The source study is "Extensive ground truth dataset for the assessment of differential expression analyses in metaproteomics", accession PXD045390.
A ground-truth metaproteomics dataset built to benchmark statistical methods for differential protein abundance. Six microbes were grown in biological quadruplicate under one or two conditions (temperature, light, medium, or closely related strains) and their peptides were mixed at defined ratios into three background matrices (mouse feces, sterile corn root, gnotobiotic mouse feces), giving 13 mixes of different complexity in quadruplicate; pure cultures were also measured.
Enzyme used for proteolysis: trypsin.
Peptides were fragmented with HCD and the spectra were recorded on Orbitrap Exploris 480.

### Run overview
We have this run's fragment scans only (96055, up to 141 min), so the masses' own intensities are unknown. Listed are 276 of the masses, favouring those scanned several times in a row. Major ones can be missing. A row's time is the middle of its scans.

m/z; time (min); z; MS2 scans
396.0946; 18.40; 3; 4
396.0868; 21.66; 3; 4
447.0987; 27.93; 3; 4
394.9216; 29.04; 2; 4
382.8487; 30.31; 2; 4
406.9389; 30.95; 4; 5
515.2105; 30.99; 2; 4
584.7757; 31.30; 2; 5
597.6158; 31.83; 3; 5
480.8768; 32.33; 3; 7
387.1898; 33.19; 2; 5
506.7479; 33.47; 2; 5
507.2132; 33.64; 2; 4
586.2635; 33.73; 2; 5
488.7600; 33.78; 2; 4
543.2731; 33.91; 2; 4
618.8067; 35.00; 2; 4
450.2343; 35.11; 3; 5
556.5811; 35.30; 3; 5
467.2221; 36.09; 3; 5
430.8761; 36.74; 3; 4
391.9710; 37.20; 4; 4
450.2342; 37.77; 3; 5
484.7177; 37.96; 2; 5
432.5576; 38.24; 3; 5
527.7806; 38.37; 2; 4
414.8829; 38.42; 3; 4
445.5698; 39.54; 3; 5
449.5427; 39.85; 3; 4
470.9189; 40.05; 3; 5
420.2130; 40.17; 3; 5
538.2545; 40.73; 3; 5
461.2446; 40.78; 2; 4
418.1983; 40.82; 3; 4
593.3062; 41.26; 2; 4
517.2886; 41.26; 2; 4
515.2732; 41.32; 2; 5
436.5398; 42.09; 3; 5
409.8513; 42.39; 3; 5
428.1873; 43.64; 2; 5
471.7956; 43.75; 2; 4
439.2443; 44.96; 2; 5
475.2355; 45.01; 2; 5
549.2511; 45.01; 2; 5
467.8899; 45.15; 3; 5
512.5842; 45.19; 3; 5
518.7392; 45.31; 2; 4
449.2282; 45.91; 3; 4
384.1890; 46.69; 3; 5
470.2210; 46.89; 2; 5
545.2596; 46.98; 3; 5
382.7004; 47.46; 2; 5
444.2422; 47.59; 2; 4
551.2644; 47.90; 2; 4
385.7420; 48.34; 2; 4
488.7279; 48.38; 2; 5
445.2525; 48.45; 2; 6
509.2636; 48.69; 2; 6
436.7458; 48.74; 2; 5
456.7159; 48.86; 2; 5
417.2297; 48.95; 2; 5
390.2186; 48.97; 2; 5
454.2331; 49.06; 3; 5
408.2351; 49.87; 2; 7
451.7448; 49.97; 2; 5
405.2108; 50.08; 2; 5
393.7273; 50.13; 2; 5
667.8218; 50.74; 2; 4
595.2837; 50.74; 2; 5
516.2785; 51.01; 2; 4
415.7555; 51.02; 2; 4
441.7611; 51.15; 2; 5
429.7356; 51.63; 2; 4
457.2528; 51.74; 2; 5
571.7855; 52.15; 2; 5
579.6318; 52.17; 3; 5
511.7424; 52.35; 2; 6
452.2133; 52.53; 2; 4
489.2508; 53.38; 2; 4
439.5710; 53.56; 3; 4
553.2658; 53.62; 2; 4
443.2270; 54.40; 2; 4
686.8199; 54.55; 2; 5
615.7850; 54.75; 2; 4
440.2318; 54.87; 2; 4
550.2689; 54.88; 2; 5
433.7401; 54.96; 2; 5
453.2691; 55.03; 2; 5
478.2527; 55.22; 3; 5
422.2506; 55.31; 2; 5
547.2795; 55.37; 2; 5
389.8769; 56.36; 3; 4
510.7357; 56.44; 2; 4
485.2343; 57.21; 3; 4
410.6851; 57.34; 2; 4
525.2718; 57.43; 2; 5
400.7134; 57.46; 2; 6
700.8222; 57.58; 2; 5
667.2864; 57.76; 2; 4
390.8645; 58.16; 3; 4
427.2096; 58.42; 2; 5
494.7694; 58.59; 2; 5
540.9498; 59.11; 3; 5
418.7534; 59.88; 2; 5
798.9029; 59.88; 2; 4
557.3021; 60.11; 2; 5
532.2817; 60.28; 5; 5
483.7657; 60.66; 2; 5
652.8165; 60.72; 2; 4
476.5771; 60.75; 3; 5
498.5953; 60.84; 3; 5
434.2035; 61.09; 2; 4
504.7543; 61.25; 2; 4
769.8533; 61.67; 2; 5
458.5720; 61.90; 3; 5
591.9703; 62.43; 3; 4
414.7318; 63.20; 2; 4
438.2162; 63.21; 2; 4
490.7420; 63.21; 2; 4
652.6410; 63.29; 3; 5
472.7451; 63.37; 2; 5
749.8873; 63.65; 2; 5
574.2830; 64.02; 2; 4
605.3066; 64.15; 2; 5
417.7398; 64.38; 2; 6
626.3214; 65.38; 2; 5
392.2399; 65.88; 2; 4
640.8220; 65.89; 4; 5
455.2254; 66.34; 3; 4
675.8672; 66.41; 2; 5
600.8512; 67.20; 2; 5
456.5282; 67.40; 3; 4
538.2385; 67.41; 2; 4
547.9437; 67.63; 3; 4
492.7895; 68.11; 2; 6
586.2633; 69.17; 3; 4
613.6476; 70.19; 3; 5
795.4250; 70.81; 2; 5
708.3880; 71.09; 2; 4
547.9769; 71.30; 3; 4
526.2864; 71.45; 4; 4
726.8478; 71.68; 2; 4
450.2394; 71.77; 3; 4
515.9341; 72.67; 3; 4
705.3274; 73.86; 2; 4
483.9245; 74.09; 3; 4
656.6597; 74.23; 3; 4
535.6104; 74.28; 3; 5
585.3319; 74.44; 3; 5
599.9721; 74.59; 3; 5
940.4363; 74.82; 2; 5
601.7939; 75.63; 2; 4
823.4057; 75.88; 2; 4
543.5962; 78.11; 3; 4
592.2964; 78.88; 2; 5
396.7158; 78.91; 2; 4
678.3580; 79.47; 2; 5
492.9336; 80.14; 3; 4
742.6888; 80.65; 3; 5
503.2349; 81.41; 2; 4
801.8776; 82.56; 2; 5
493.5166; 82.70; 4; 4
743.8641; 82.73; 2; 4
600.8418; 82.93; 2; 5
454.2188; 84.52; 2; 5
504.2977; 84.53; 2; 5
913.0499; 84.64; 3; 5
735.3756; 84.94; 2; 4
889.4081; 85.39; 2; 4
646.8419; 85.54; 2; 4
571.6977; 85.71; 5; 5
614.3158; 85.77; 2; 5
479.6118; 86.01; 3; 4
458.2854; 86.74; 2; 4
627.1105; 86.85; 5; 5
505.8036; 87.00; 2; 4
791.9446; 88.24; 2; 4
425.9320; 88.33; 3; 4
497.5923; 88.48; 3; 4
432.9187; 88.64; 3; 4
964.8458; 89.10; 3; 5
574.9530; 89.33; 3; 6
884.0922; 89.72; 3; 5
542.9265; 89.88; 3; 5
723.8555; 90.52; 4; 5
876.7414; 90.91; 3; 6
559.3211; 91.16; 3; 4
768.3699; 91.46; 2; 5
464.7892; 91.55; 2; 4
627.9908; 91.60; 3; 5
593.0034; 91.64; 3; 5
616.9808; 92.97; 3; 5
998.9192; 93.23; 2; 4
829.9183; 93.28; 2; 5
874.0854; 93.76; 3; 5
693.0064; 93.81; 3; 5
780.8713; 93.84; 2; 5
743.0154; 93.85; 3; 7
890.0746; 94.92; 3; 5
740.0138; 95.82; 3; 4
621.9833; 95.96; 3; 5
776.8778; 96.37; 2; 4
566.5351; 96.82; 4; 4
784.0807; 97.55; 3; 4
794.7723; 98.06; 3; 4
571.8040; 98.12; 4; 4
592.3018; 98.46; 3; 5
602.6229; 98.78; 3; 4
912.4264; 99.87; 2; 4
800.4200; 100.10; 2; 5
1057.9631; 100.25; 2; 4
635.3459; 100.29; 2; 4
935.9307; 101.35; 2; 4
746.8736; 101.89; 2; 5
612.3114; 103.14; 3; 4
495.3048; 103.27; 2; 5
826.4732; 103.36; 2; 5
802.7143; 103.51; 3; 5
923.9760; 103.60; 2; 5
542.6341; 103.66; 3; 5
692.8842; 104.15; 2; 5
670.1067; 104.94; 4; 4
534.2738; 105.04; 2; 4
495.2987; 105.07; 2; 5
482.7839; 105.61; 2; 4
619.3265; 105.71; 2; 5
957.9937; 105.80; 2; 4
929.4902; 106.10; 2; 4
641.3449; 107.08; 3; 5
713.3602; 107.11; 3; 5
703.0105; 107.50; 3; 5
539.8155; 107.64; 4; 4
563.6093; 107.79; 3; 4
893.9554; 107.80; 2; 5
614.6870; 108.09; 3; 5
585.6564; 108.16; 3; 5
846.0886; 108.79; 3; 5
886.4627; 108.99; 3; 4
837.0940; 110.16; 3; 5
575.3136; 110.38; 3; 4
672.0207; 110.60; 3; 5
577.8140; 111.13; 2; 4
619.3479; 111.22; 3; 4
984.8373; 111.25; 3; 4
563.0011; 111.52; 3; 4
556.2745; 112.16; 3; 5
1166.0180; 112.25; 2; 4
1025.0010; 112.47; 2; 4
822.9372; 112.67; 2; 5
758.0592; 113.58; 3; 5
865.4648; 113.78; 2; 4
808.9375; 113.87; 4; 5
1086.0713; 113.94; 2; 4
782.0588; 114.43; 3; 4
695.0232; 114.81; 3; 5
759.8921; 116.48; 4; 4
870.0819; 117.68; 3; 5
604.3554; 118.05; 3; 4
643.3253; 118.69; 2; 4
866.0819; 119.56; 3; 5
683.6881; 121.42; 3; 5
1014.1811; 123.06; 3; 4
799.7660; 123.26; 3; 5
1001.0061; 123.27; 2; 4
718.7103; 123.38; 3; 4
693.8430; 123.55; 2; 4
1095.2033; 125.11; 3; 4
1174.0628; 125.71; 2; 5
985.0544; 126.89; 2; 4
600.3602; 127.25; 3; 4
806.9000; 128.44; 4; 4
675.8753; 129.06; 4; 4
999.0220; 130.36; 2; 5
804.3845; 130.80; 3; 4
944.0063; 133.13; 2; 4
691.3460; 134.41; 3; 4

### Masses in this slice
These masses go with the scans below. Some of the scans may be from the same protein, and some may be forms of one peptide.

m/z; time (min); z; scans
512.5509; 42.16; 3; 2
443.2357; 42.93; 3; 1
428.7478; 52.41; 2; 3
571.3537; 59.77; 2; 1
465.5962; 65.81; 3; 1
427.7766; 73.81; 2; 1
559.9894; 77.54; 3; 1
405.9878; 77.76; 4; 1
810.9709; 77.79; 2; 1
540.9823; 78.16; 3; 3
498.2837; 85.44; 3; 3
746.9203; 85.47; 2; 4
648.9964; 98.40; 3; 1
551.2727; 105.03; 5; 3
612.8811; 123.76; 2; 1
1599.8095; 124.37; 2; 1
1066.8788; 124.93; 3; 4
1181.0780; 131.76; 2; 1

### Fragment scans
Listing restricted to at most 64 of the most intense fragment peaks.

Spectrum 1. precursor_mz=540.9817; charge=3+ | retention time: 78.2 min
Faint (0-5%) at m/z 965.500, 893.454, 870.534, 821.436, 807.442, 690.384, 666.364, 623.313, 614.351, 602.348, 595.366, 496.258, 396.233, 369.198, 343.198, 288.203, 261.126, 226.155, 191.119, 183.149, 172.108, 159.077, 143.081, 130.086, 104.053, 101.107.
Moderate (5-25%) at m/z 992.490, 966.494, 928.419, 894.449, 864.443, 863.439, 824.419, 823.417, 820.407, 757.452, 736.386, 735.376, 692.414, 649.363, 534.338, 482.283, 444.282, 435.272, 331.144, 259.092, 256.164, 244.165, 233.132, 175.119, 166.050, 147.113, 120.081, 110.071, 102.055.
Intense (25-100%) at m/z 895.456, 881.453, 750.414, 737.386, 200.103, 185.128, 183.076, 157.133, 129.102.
Peaks accounted for: 101.107 [a1], 102.055 [immonium E], 110.071 [immonium H], 129.102 [y1-H2O], 130.086 [y1-NH3], 147.113 [y1], 226.155 [y2-H2O], 244.165 [y2], 614.351 [b6], 690.384 [y13 2+], 757.452 [y7], 870.534 [y8]
Peptide: KIGDSIHIAEVTLPK - 0.90

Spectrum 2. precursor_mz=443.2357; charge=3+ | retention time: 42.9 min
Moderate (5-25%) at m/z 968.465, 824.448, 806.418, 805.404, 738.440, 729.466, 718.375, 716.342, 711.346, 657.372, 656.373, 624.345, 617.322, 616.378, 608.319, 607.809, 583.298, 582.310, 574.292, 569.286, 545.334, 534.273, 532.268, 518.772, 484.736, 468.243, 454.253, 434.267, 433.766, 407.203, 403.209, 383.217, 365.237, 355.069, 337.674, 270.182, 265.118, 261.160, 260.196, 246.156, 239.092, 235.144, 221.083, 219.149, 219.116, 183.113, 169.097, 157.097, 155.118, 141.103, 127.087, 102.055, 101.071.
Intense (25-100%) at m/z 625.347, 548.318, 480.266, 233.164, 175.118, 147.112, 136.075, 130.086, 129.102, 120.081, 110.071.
Peaks accounted for: 110.071 [immonium H], 120.081 [immonium F], 136.075 [immonium Y], 175.118 [y1], 233.164 [a2], 261.160 [b2], 383.217 [y3], 403.209 [y7 2+], 407.203 [internal THPA], 480.266 [y4], 484.736 [y8 2+], 534.273 [y9 2+], 607.809 [y10 2+], 617.322 [y5], 718.375 [y6], 805.404 [y7], 968.465 [y8]
Peptide: IFVYSTHPAHR - 0.99

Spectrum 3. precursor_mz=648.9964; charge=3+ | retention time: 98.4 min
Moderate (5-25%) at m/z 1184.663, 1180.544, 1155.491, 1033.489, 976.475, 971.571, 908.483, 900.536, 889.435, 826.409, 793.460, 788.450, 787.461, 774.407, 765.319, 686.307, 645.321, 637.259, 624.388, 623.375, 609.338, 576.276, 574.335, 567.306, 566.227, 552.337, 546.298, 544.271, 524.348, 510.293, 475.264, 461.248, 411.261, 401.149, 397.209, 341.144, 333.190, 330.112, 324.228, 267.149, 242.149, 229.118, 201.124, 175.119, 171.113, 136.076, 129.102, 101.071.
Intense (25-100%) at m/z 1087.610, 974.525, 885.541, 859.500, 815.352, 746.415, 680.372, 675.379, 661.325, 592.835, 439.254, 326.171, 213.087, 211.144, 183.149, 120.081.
Peaks accounted for: no ion series assigned
Peptide: no confident match
Several fragments fit a peptide of similar m/z: LPIDIATLQTGR [z=2] - 175.119 [y1], 211.144 [b2], 324.228 [b3], 333.190 [y3], 439.254 [b4], 461.248 [y4], 552.337 [b5], 574.335 [y5], 623.375 [b6], 675.379 [y6], 746.415 [y7], 859.500 [y8], 974.525 [y9], 1087.610 [y10], 1184.663 [y11]

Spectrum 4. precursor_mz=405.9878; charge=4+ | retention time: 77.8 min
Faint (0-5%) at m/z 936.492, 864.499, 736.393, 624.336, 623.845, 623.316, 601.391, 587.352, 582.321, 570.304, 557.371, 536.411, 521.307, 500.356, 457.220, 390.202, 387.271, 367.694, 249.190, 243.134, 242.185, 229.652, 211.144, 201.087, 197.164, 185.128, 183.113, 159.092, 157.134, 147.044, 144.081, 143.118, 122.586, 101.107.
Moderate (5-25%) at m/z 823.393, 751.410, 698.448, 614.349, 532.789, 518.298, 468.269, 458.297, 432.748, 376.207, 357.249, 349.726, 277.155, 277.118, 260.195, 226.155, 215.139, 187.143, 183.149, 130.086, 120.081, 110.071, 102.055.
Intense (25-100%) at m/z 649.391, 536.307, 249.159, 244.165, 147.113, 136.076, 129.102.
The same neutral mass as scan 1, in a different charge state and at about the same time. The peaks in common include scan 1's b6, y1 and y2.
Peaks accounted for: 101.107 [a1], 102.055 [immonium E], 110.071 [immonium H], 122.586 [y2 2+], 129.102 [y1-H2O], 130.086 [y1-NH3], 147.113 [y1], 157.134 [internal IA-CO], 183.149 [internal LP-CO], 185.128 [internal IA], 187.143 [internal TL-CO], 201.087 [internal AE], 211.144 [internal LP], 215.139 [internal TL], 226.155 [y2-H2O], 229.652 [y4 2+], 242.185 [b2], 244.165 [y2], 357.249 [y3], 367.694 [b7-NH3 2+], 376.207 [b7 2+], 432.748 [b8 2+], 458.297 [y4], 468.269 [b9 2+], 532.789 [b10 2+], 557.371 [y5], 582.321 [b11 2+], 614.349 [b6], 623.845 [b12-H2O 2+], 624.336 [b12-NH3 2+], 751.410 [b7], 864.499 [b8]
Peptide: KIGDSIHIAEVTLPK - 0.99

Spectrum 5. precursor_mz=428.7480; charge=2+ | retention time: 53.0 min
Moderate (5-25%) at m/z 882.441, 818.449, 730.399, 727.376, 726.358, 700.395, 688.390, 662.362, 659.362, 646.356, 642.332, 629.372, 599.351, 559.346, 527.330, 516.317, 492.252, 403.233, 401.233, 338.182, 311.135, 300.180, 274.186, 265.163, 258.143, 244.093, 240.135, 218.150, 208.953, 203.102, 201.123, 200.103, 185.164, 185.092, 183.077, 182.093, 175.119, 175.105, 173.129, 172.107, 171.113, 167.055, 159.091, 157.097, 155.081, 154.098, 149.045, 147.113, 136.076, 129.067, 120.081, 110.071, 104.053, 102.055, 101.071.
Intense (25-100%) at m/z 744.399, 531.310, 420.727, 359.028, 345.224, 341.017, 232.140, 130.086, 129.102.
Peaks accounted for: 129.102 [a2], 157.097 [b2], 175.119 [y1], 240.135 [b3-H2O], 258.143 [b3], 300.180 [y5 2+], 403.233 [y3], 599.351 [y5], 700.395 [y6]
Peptide: GVTPVIDR - 0.90

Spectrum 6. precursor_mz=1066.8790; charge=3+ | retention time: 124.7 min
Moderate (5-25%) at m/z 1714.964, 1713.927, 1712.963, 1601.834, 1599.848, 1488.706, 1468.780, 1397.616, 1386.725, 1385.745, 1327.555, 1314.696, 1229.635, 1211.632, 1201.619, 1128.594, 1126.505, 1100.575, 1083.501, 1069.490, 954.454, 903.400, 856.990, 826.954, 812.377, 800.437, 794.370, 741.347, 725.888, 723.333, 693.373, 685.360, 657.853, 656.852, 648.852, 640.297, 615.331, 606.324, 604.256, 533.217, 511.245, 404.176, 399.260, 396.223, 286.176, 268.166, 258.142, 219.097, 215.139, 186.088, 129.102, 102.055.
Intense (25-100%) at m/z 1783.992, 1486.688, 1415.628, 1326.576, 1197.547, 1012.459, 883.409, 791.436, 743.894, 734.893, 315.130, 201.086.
Peaks accounted for: 102.055 [immonium E], 129.102 [a2], 186.088 [internal AGG], 201.086 [y2-H2O], 215.139 [internal TI], 219.097 [y2], 258.142 [b3], 268.166 [internal TIA-H2O], 286.176 [internal TIA], 315.130 [internal AEGG], 396.223 [internal PAGGI], 399.260 [internal IATI], 404.176 [y5], 533.217 [y6], 604.256 [y7], 648.852 [b12-H2O 2+], 657.853 [b12 2+], 693.373 [b13 2+], 734.893 [b14-H2O 2+], 743.894 [b14 2+], 791.436 [b15-H2O 2+], 800.437 [b15 2+], 856.990 [b16 2+], 1100.575 [b10], 1201.619 [b11], 1314.696 [b12], 1385.745 [b13], 1397.616 [y16-H2O], 1415.628 [y16], 1468.780 [b14-H2O], 1486.688 [y17], 1599.848 [b15], 1712.963 [b16], 1783.992 [b17]
Peptide: GVTPVIDRDFTIATIIAPAGGIDETAAEGGAEA - 0.90

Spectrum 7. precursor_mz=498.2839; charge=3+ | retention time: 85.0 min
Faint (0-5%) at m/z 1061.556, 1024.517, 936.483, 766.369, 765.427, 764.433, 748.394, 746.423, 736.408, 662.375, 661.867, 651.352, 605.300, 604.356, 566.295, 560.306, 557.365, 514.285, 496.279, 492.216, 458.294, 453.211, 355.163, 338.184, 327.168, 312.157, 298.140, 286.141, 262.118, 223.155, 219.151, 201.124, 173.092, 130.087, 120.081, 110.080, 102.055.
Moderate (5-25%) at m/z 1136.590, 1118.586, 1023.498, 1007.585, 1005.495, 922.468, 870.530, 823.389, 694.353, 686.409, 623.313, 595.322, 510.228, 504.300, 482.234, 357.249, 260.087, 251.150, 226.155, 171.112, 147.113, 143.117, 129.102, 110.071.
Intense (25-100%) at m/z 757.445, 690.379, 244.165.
Compared with scan 4, the neutral mass is about 128.09 Da lighter. Recurring here: scan 4's y1, y2, y3, y4 and y5. Moved by the same mass, divided by the ion's charge: scan 4's b7 to 623.313 (b6 here), b7 2+ to 312.157 (b6 2+ here), b8 to 736.408 (b7 here).
Peaks accounted for: 102.055 [immonium E], 110.071 [immonium H], 129.102 [y1-H2O], 130.087 [y1-NH3], 143.117 [a2], 147.113 [y1], 171.112 [b2], 201.124 [internal SI], 223.155 [internal IH-CO], 226.155 [y2-H2O], 244.165 [y2], 251.150 [internal IH], 260.087 [internal GDS], 286.141 [b3], 312.157 [b6 2+], 338.184 [internal SIH], 355.163 [b4-H2O], 357.249 [y3], 453.211 [internal DSIH], 458.294 [y4], 504.300 [y9 2+], 557.365 [y5], 595.322 [a6], 604.356 [y11 2+], 605.300 [b6-H2O], 623.313 [b6], 661.867 [y12 2+], 662.375 [y12 2+ 13C], 686.409 [y6], 690.379 [y13 2+], 736.408 [b7], 757.445 [y7], 870.530 [y8], 936.483 [b9], 1007.585 [y9], 1118.586 [b11-H2O], 1136.590 [b11]
Peptide: IGDSIHIAEVTLPK - 0.99

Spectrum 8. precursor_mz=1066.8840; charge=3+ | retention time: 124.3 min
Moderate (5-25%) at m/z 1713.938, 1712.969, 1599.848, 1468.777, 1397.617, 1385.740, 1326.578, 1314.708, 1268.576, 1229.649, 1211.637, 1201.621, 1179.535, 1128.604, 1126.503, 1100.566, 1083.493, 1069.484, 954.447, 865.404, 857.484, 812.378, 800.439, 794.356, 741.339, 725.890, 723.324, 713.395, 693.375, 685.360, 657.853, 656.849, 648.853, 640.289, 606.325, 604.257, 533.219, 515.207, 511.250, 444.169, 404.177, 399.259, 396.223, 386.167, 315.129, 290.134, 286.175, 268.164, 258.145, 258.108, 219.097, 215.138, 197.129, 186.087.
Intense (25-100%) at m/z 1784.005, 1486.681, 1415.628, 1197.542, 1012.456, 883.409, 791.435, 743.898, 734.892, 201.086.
Same precursor as scan 6 and at about the same time. Recurring here: scan 6's b15 2+, b16, b17, y2, y5, y6, y7 and y16.
Peaks accounted for: 186.087 [internal AGG], 197.129 [internal PV], 201.086 [y2-H2O], 215.138 [internal TI], 219.097 [y2], 258.108 [internal AEG], 258.145 [b3], 268.164 [internal TIA-H2O], 286.175 [internal TIA], 290.134 [y3], 315.129 [internal AEGG], 386.167 [y5-H2O], 396.223 [internal PAGGI], 399.259 [internal IATI], 404.177 [y5], 511.250 [internal PAGGID], 515.207 [y6-H2O], 533.219 [y6], 604.257 [y7], 648.853 [b12-H2O 2+], 657.853 [b12 2+], 693.375 [b13 2+], 734.892 [b14-H2O 2+], 743.898 [b14 2+], 791.435 [b15-H2O 2+], 800.439 [b15 2+], 1100.566 [b10], 1201.621 [b11], 1314.708 [b12], 1385.740 [b13], 1397.617 [y16-H2O], 1415.628 [y16], 1468.777 [b14-H2O], 1712.969 [b16], 1784.005 [b17]
Peptide: GVTPVIDRDFTIATIIAPAGGIDETAAEGGAEA - 0.90

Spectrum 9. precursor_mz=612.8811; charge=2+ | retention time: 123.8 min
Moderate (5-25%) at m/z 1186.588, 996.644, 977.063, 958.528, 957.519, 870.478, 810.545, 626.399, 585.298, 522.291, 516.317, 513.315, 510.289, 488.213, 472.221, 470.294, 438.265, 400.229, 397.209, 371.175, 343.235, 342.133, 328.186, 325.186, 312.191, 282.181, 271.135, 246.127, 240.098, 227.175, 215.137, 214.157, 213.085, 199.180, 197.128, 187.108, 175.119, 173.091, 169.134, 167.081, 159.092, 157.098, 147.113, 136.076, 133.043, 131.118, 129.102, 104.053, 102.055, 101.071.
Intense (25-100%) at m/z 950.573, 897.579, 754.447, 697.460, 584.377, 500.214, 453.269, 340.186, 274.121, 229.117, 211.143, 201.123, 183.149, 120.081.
Peaks accounted for: 129.102 [y1-H2O], 147.113 [y1], 201.123 [a2], 229.117 [b2], 325.186 [internal PLN], 328.186 [b3], 397.209 [b4-H2O], 470.294 [y4-NH3], 510.289 [b5-H2O], 584.377 [y5], 697.460 [y6], 810.545 [y7], 897.579 [y8], 996.644 [y9]
Peptide: DLVSILPLNLK - 0.99
Probably mixed in: FATADLIGVPVQIIAGPR [z=3] - 175.119 [y1], 400.229 [y4], 513.315 [y5], 626.399 [y6], 950.573 [y9]

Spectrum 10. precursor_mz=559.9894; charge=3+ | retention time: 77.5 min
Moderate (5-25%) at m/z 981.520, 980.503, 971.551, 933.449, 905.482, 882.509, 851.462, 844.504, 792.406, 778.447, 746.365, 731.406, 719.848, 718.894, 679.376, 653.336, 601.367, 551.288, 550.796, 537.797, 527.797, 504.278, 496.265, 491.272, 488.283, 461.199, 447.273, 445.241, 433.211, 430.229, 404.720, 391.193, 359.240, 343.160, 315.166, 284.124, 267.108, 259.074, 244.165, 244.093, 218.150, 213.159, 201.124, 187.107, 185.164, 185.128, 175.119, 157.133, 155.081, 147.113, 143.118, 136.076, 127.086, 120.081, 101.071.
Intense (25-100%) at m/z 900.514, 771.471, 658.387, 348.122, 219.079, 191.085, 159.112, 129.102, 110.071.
Peaks accounted for: 110.071 [immonium H], 129.102 [y1-H2O], 147.113 [y1], 244.165 [y2], 404.720 [b7 2+], 718.894 [y13 2+]
Peptide: KIGDSIH[Carbamidomethyl]IAEVTLPK - 0.35; other - 0.65

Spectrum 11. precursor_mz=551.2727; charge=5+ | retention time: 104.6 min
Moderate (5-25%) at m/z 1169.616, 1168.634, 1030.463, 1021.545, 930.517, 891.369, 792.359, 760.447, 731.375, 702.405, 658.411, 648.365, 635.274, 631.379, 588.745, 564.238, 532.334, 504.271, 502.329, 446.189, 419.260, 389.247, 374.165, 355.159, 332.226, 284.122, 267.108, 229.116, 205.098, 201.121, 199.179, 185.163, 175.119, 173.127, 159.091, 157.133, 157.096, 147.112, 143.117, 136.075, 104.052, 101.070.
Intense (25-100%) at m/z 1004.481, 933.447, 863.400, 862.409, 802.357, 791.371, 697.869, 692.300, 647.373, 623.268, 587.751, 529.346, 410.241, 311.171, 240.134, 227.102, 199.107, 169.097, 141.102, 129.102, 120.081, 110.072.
Peaks accounted for: 110.072 [immonium H], 120.081 [immonium F], 129.102 [y1-H2O], 147.112 [y1], 267.108 [b2], 284.122 [internal PAD], 332.226 [y3], 355.159 [internal PADA], 419.260 [y4], 446.189 [b7 2+], 587.751 [b10 2+], 623.268 [b11 2+], 647.373 [y6], 697.869 [y12 2+], 760.447 [y7], 891.369 [b7], 1168.634 [y10]
Peptide: HEVEVHC[Carbamidomethyl]PADAIPEFFNIDLSGKK - 0.90

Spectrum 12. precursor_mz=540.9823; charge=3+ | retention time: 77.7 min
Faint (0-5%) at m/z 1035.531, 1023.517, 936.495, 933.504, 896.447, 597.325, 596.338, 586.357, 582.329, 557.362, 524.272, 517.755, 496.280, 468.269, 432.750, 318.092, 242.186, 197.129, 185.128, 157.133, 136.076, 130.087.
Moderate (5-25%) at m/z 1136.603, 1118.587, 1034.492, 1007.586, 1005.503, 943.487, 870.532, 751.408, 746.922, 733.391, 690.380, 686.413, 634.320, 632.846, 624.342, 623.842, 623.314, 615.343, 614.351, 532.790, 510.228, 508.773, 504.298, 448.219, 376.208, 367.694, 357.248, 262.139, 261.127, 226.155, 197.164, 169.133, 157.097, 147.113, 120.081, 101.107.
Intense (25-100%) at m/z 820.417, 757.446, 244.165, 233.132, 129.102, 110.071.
The same precursor as scan 1 and at about the same time. The peaks in common include scan 1's b6, y1, y2, y7, y8 and y13 2+.
Peaks accounted for: 101.107 [a1], 110.071 [immonium H], 129.102 [y1-H2O], 130.087 [y1-NH3], 147.113 [y1], 157.133 [internal IA-CO], 185.128 [internal IA], 226.155 [y2-H2O], 242.186 [b2], 244.165 [y2], 357.248 [y3], 367.694 [b7-NH3 2+], 376.208 [b7 2+], 432.750 [b8 2+], 468.269 [b9 2+], 504.298 [y9 2+], 524.272 [b10-NH3 2+], 532.790 [b10 2+], 557.362 [y5], 582.329 [b11 2+], 586.357 [a6], 596.338 [b6-H2O], 597.325 [b6-NH3], 614.351 [b6], 623.842 [b12-H2O 2+], 624.342 [b12-H2O 2+ 13C], 632.846 [b12 2+], 686.413 [y6], 690.380 [y13 2+], 746.922 [y14 2+], 751.408 [b7], 757.446 [y7], 870.532 [y8], 1007.586 [y9]
Peptide: KIGDSIHIAEVTLPK - 0.99
Probably mixed in: M[Oxidation]LSVSVWDK [z=2] - 261.127 [b2], 262.139 [y2], 448.219 [y3], 634.320 [y5], 733.391 [y6], 820.417 [y7], 933.504 [y8]

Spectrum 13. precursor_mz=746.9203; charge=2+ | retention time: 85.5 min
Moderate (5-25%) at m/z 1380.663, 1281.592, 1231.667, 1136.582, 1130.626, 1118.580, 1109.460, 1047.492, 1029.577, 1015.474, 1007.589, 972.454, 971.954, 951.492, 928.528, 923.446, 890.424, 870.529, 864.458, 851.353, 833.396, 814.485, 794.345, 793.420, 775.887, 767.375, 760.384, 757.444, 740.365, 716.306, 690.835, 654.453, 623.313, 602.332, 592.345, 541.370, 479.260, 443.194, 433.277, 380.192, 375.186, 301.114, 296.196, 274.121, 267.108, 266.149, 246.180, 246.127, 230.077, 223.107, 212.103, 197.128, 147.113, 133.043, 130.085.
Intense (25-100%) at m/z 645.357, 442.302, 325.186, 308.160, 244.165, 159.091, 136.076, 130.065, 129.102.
Same neutral mass as scan 7, in a different charge state and at about the same time. Recurring here: that scan's b6, b11, y1, y2, y7, y8 and y9.
Peaks accounted for: 129.102 [y1-H2O], 130.085 [y1-NH3], 147.113 [y1], 244.165 [y2], 623.313 [b6], 757.444 [y7], 870.529 [y8], 1007.589 [y9], 1118.580 [b11-H2O], 1136.582 [b11], 1231.667 [b12-H2O]
Peptide: IGDSIHIAEVTLPK - 0.90
Probably mixed in: EHLVISNASC[Carbamidomethyl]TTNC[Carbamidomethyl]LVPVVK [z=3] - 246.180 [y2], 267.108 [b2], 380.192 [b3], 442.302 [y4], 479.260 [b4], 541.370 [y5], 592.345 [b5], 654.453 [y6], 793.420 [b7], 814.485 [y7], 864.458 [b8], 928.528 [y8], 951.492 [b9], 1029.577 [y9], 1130.626 [y10]

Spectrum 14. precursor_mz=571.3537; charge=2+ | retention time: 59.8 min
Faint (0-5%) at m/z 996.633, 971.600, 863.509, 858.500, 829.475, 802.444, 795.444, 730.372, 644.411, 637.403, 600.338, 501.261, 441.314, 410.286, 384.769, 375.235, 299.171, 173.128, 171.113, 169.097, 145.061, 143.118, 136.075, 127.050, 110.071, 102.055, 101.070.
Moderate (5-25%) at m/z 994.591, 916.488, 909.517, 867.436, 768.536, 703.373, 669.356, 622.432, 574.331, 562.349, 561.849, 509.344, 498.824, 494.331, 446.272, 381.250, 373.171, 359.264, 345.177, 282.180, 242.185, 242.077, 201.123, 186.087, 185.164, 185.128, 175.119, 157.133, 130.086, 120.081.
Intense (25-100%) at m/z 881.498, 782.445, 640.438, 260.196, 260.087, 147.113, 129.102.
Peaks accounted for: no ion series assigned
Peptide: no confident match
Several fragments fit a peptide of similar m/z: ALKPLNASNVEQATVR [z=3] - 175.119 [y1], 185.128 [b2], 375.235 [y3], 446.272 [y4], 574.331 [y5], 637.403 [b6], 703.373 [y6], 802.444 [y7], 909.517 [b9], 916.488 [y8]

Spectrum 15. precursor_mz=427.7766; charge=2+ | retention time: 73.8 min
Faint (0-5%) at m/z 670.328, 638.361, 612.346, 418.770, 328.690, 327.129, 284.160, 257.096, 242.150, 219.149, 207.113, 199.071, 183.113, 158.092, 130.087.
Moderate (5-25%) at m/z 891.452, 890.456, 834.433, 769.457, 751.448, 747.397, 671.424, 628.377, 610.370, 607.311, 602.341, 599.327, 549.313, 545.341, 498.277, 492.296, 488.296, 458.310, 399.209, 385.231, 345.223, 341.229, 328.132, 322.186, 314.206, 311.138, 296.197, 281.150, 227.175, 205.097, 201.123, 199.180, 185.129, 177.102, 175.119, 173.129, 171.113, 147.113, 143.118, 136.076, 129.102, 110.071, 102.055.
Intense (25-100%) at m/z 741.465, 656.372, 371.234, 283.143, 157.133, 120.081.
Peaks accounted for: no ion series assigned
Peptide: no confident match

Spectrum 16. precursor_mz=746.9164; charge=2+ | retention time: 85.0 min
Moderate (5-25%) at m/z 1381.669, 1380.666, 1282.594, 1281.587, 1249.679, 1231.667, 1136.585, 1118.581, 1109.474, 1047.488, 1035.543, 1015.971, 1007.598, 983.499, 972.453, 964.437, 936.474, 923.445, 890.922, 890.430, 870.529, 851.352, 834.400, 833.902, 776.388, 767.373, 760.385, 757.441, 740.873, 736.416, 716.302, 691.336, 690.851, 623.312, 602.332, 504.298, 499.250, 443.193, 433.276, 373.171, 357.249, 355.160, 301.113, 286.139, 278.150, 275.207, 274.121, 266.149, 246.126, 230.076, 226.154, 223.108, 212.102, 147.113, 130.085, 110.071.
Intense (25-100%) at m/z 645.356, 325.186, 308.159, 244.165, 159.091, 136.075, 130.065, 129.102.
Same precursor as scan 13 and at about the same time. The peaks in common include scan 13's b6, b11, y1, y2, y7 and y8.
Peaks accounted for: 110.071 [immonium H], 129.102 [y1-H2O], 130.085 [y1-NH3], 147.113 [y1], 226.154 [y2-H2O], 244.165 [y2], 286.139 [b3], 355.160 [b4-H2O], 357.249 [y3], 373.171 [b4], 504.298 [y9 2+], 623.312 [b6], 757.441 [y7], 870.529 [y8], 936.474 [b9], 1035.543 [b10], 1118.581 [b11-H2O], 1136.585 [b11], 1231.667 [b12-H2O], 1249.679 [b12]
Peptide: IGDSIHIAEVTLPK - 0.90
Probably mixed in: NPIPPTM[Oxidation]WSYNDAVVDDKYDPDASKK [z=4] - 212.102 [b2], 275.207 [y2], 325.186 [b3], 433.276 [y4], 645.356 [y6], 760.385 [y7], 767.373 [b7], 923.445 [y8], 1281.587 [y11], 1380.666 [y12]

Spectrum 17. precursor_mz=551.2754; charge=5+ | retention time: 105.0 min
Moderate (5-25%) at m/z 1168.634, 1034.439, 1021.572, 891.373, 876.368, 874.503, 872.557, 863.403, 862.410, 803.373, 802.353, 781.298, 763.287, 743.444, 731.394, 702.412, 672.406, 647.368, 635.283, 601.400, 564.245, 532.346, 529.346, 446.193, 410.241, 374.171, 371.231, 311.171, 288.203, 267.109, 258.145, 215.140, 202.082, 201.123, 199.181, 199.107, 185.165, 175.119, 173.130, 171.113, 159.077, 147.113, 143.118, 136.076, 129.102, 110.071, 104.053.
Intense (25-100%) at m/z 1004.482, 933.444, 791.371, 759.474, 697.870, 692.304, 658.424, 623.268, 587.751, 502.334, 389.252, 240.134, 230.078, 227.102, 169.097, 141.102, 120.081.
The same precursor as scan 11 and at about the same time. Shared peaks include scan 11's b7, b7 2+, b10 2+, b11 2+, y1, y6, y10 and y12 2+.
Peaks accounted for: 110.071 [immonium H], 120.081 [immonium F], 129.102 [y1-H2O], 147.113 [y1], 240.134 [internal LSG-H2O], 258.145 [internal LSG], 267.109 [b2], 374.171 [internal PEF], 446.193 [b7 2+], 532.346 [y5], 587.751 [b10 2+], 623.268 [b11 2+], 635.283 [internal PEFFN], 647.368 [y6], 697.870 [y12 2+], 874.503 [y8], 891.373 [b7], 1021.572 [y9], 1168.634 [y10]
Peptide: HEVEVHC[Carbamidomethyl]PADAIPEFFNIDLSGKK - 0.90
Probably mixed in: NDTEYGTLTGVITLR [z=3] - 175.119 [y1], 230.078 [b2], 288.203 [y2], 389.252 [y3], 502.334 [y4], 601.400 [y5], 658.424 [y6], 759.474 [y7], 781.298 [b7], 872.557 [y8]

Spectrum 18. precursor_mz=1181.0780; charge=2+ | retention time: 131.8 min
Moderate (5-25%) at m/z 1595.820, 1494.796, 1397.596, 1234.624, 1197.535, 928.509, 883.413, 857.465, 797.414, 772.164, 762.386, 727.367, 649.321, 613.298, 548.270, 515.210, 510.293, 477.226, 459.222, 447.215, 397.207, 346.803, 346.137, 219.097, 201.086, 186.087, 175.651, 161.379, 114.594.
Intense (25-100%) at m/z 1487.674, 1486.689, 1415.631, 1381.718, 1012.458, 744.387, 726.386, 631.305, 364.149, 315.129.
Against scan 6, this peptide measures about 837.47 Da lighter. The peaks in common include that scan's y2, y16 and y17. Moved by the same mass: scan 6's b11 to 364.149 (b3 here), b12 to 477.226 (b4 here), b13 to 548.270 (b5 here).
Peaks accounted for: 186.087 [internal AGG], 201.086 [y2-H2O], 219.097 [y2], 315.129 [internal AEGG], 346.137 [b3-H2O], 364.149 [b3], 459.222 [b4-H2O], 477.226 [b4], 515.210 [y6-H2O], 548.270 [b5], 631.305 [b6-H2O], 649.321 [b6], 744.387 [b7-H2O], 857.465 [b8-H2O], 928.509 [b9-H2O], 1397.596 [y16-H2O], 1415.631 [y16], 1486.689 [y17]
Peptide: DFTIATIIAPAGGIDETAAEGGAEA - 0.90

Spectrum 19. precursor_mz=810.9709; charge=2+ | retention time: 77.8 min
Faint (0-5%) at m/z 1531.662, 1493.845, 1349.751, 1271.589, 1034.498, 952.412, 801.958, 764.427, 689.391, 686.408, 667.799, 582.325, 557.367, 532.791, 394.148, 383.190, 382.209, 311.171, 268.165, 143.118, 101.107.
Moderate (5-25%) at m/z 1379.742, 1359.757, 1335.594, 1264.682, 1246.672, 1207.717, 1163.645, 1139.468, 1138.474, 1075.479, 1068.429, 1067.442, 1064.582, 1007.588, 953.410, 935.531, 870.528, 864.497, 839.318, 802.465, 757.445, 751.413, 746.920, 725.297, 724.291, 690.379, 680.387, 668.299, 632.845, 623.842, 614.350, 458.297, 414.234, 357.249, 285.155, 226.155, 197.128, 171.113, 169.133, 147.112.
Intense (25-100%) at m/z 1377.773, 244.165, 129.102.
Same neutral mass as scan 12, in a different charge state and at about the same time. Shared peaks include scan 12's y3, y5, y6, y7, y8, y9, y13 2+ and y14 2+.
Peaks accounted for: 101.107 [a1], 129.102 [y1-H2O], 147.112 [y1], 226.155 [y2-H2O], 244.165 [y2], 357.249 [y3], 414.234 [b4], 458.297 [y4], 532.791 [b10 2+], 557.367 [y5], 582.325 [b11 2+], 614.350 [b6], 623.842 [b12-H2O 2+], 632.845 [b12 2+], 680.387 [b13-H2O 2+], 686.408 [y6], 689.391 [b13 2+], 690.379 [y13 2+], 746.920 [y14 2+], 751.413 [b7], 757.445 [y7], 801.958 [parent-H2O 2+], 802.465 [parent-NH3 2+], 864.497 [b8], 870.528 [y8], 935.531 [b9], 1007.588 [y9], 1064.582 [b10], 1163.645 [b11], 1207.717 [y11], 1246.672 [b12-H2O], 1264.682 [b12], 1359.757 [b13-H2O], 1377.773 [b13], 1379.742 [y13]
Peptide: KIGDSIHIAEVTLPK - 0.99
Probably mixed in: VANPVADLDGDEM[Oxidation]TR [z=2] - 171.113 [b2], 285.155 [b3], 382.209 [b4], 724.291 [y6], 839.318 [y7], 1138.474 [y10]

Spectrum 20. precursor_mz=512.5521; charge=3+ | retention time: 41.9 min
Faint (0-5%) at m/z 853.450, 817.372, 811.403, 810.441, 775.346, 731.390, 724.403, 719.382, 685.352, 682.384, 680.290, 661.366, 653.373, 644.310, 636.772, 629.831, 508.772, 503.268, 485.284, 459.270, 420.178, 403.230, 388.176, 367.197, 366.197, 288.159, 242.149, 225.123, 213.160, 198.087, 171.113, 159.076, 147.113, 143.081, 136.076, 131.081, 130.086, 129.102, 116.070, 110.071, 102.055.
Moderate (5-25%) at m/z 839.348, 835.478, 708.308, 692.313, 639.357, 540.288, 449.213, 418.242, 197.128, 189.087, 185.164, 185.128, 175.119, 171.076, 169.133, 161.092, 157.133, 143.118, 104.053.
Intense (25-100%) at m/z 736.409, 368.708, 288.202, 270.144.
Peaks accounted for: no ion series assigned
Peptide: unidentified
Several fragments fit a peptide of similar m/z: STVPVHDIR [z=2] - 175.119 [y1], 189.087 [b2], 288.202 [y2], 403.230 [y3], 540.288 [y4], 639.357 [y5], 736.409 [y6], 835.478 [y7]

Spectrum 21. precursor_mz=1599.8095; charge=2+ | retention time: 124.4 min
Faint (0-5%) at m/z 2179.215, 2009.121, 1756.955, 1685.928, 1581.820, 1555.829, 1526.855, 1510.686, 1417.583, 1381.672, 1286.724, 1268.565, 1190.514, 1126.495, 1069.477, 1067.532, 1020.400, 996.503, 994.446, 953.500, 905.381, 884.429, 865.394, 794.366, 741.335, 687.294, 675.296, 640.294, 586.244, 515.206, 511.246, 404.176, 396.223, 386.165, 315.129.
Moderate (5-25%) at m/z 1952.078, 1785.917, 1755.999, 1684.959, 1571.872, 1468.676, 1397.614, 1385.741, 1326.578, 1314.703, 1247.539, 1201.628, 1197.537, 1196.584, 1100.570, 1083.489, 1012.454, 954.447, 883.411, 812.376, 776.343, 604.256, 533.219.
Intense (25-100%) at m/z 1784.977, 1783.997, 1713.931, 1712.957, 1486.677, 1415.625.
Same neutral mass as scan 6, at another charge and at about the same time. Recurring here: that scan's b13, b16, b17, y5, y6, y7, y16 and y17.
Peaks accounted for: 315.129 [internal AEGG], 386.165 [y5-H2O], 396.223 [internal PAGGI], 404.176 [y5], 511.246 [internal PAGGID], 515.206 [y6-H2O], 533.219 [y6], 586.244 [y7-H2O], 604.256 [y7], 675.296 [y8], 776.343 [y9], 905.381 [y10], 953.500 [b9], 1020.400 [y11], 1100.570 [b10], 1190.514 [y13], 1201.628 [b11], 1247.539 [y14], 1314.703 [b12], 1385.741 [b13], 1397.614 [y16-H2O], 1415.625 [y16], 1486.677 [y17], 1684.959 [a16], 1712.957 [b16], 1755.999 [a17], 1783.997 [b17], 1952.078 [b19], 2009.121 [b20], 2179.215 [b22]
Peptide: GVTPVIDRDFTIATIIAPAGGIDETAAEGGAEA - 0.99

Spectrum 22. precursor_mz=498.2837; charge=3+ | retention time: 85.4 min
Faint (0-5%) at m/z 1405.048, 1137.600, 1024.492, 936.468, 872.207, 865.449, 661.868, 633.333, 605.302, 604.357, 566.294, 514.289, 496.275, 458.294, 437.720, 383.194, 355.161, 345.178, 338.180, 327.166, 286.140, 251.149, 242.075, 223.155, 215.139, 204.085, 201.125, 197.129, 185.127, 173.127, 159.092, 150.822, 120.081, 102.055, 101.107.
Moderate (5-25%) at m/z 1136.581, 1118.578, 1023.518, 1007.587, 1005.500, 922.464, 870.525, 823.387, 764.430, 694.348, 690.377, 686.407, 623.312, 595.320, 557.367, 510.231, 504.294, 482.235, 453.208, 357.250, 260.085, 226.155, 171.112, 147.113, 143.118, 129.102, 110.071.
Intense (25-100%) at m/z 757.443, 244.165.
The same precursor as scan 7 and at about the same time. The peaks in common include scan 7's y6, y7, y8, y9, y9 2+, y11 2+, y12 2+ and y13 2+.
Peaks accounted for: 101.107 [immonium K], 102.055 [immonium E], 110.071 [immonium H], 129.102 [y1-H2O], 143.118 [a2], 147.113 [y1], 171.112 [b2], 173.127 [internal SI-CO], 185.127 [internal IA], 197.129 [internal TL-H2O], 201.125 [internal SI], 215.139 [internal TL], 223.155 [internal IH-CO], 226.155 [y2-H2O], 242.075 [internal GDS-H2O], 244.165 [y2], 251.149 [internal IH], 260.085 [internal GDS], 286.140 [b3], 338.180 [internal SIH], 355.161 [b4-H2O], 357.250 [y3], 453.208 [internal DSIH], 458.294 [y4], 504.294 [y9 2+], 557.367 [y5], 595.320 [a6], 604.357 [y11 2+], 605.302 [b6-H2O], 623.312 [b6], 661.868 [y12 2+], 686.407 [y6], 690.377 [y13 2+], 757.443 [y7], 870.525 [y8], 936.468 [b9], 1007.587 [y9], 1118.578 [b11-H2O], 1136.581 [b11]
Peptide: IGDSIHIAEVTLPK - 0.99

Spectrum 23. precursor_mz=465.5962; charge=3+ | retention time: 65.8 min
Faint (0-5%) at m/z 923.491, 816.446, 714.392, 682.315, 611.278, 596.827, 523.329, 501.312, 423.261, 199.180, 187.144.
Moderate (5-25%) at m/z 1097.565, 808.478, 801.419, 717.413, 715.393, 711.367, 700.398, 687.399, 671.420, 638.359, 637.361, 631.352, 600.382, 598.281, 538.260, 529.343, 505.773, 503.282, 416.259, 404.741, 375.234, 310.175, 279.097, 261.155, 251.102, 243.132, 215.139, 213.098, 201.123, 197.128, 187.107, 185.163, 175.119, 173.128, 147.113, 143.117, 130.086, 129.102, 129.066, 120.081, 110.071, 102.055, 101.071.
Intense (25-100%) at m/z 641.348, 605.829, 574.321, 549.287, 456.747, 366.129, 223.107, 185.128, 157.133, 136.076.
Peaks accounted for: 101.071 [immonium Q], 110.071 [immonium H], 157.133 [a2], 175.119 [y1], 185.128 [b2], 404.741 [y7 2+], 416.259 [y3], 505.773 [y9 2+], 529.343 [y4], 549.287 [y10 2+], 596.827 [y11-H2O 2+], 600.382 [y5], 605.829 [y11 2+], 641.348 [y12 2+], 671.420 [y6], 808.478 [y7], 1097.565 [y10]
Peptide: IALSSDHAAIQLR - 0.99
Probably mixed in: KNEPELLAEINK [z=3] - 147.113 [y1], 261.155 [y2], 503.282 [y4], 574.321 [y5], 598.281 [b5], 687.399 [y6], 711.367 [b6]

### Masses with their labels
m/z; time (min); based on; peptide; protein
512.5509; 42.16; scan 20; unassigned; -
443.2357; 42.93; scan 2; IFVYSTHPAHR; PilZ domain-containing protein (Q1MLA9)
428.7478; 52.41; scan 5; GVTPVIDR; rplY
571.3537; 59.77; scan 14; unassigned; -
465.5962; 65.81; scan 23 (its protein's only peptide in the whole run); IALSSDHAAIQLR; rpiB (rests on one peptide)
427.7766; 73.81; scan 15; unassigned; -
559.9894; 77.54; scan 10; KIGDSIH[Carbamidomethyl]IAEVTLPK (only a guess); rplY, if the peptide is right
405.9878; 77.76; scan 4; KIGDSIHIAEVTLPK; rplY
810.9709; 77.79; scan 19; KIGDSIHIAEVTLPK; rplY
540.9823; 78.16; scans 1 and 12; KIGDSIHIAEVTLPK; rplY
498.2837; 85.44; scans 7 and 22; IGDSIHIAEVTLPK; rplY
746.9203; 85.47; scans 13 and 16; IGDSIHIAEVTLPK; rplY
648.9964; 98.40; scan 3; unassigned; -
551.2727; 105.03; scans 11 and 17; HEVEVHC[Carbamidomethyl]PADAIPEFFNIDLSGKK; rplY
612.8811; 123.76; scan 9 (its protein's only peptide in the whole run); DLVSILPLNLK; Cyclophilin-like domain-containing protein (Q1M3S0) (rests on one peptide)
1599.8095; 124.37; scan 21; GVTPVIDRDFTIATIIAPAGGIDETAAEGGAEA; rplY
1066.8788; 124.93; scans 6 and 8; GVTPVIDRDFTIATIIAPAGGIDETAAEGGAEA; rplY
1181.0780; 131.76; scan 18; DFTIATIIAPAGGIDETAAEGGAEA; rplY

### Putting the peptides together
- Scans 1, 4, 5, 6, 7, 8, 11, 12, 13, 16, 17, 18, 19, 21 and 22: 6 peptides of Large ribosomal subunit protein bL25 (rplY, Q1MDL8, Rhizobium johnstonii). These scans cover residues 132-202 of its 202 residues. Scan 10 may belong here too.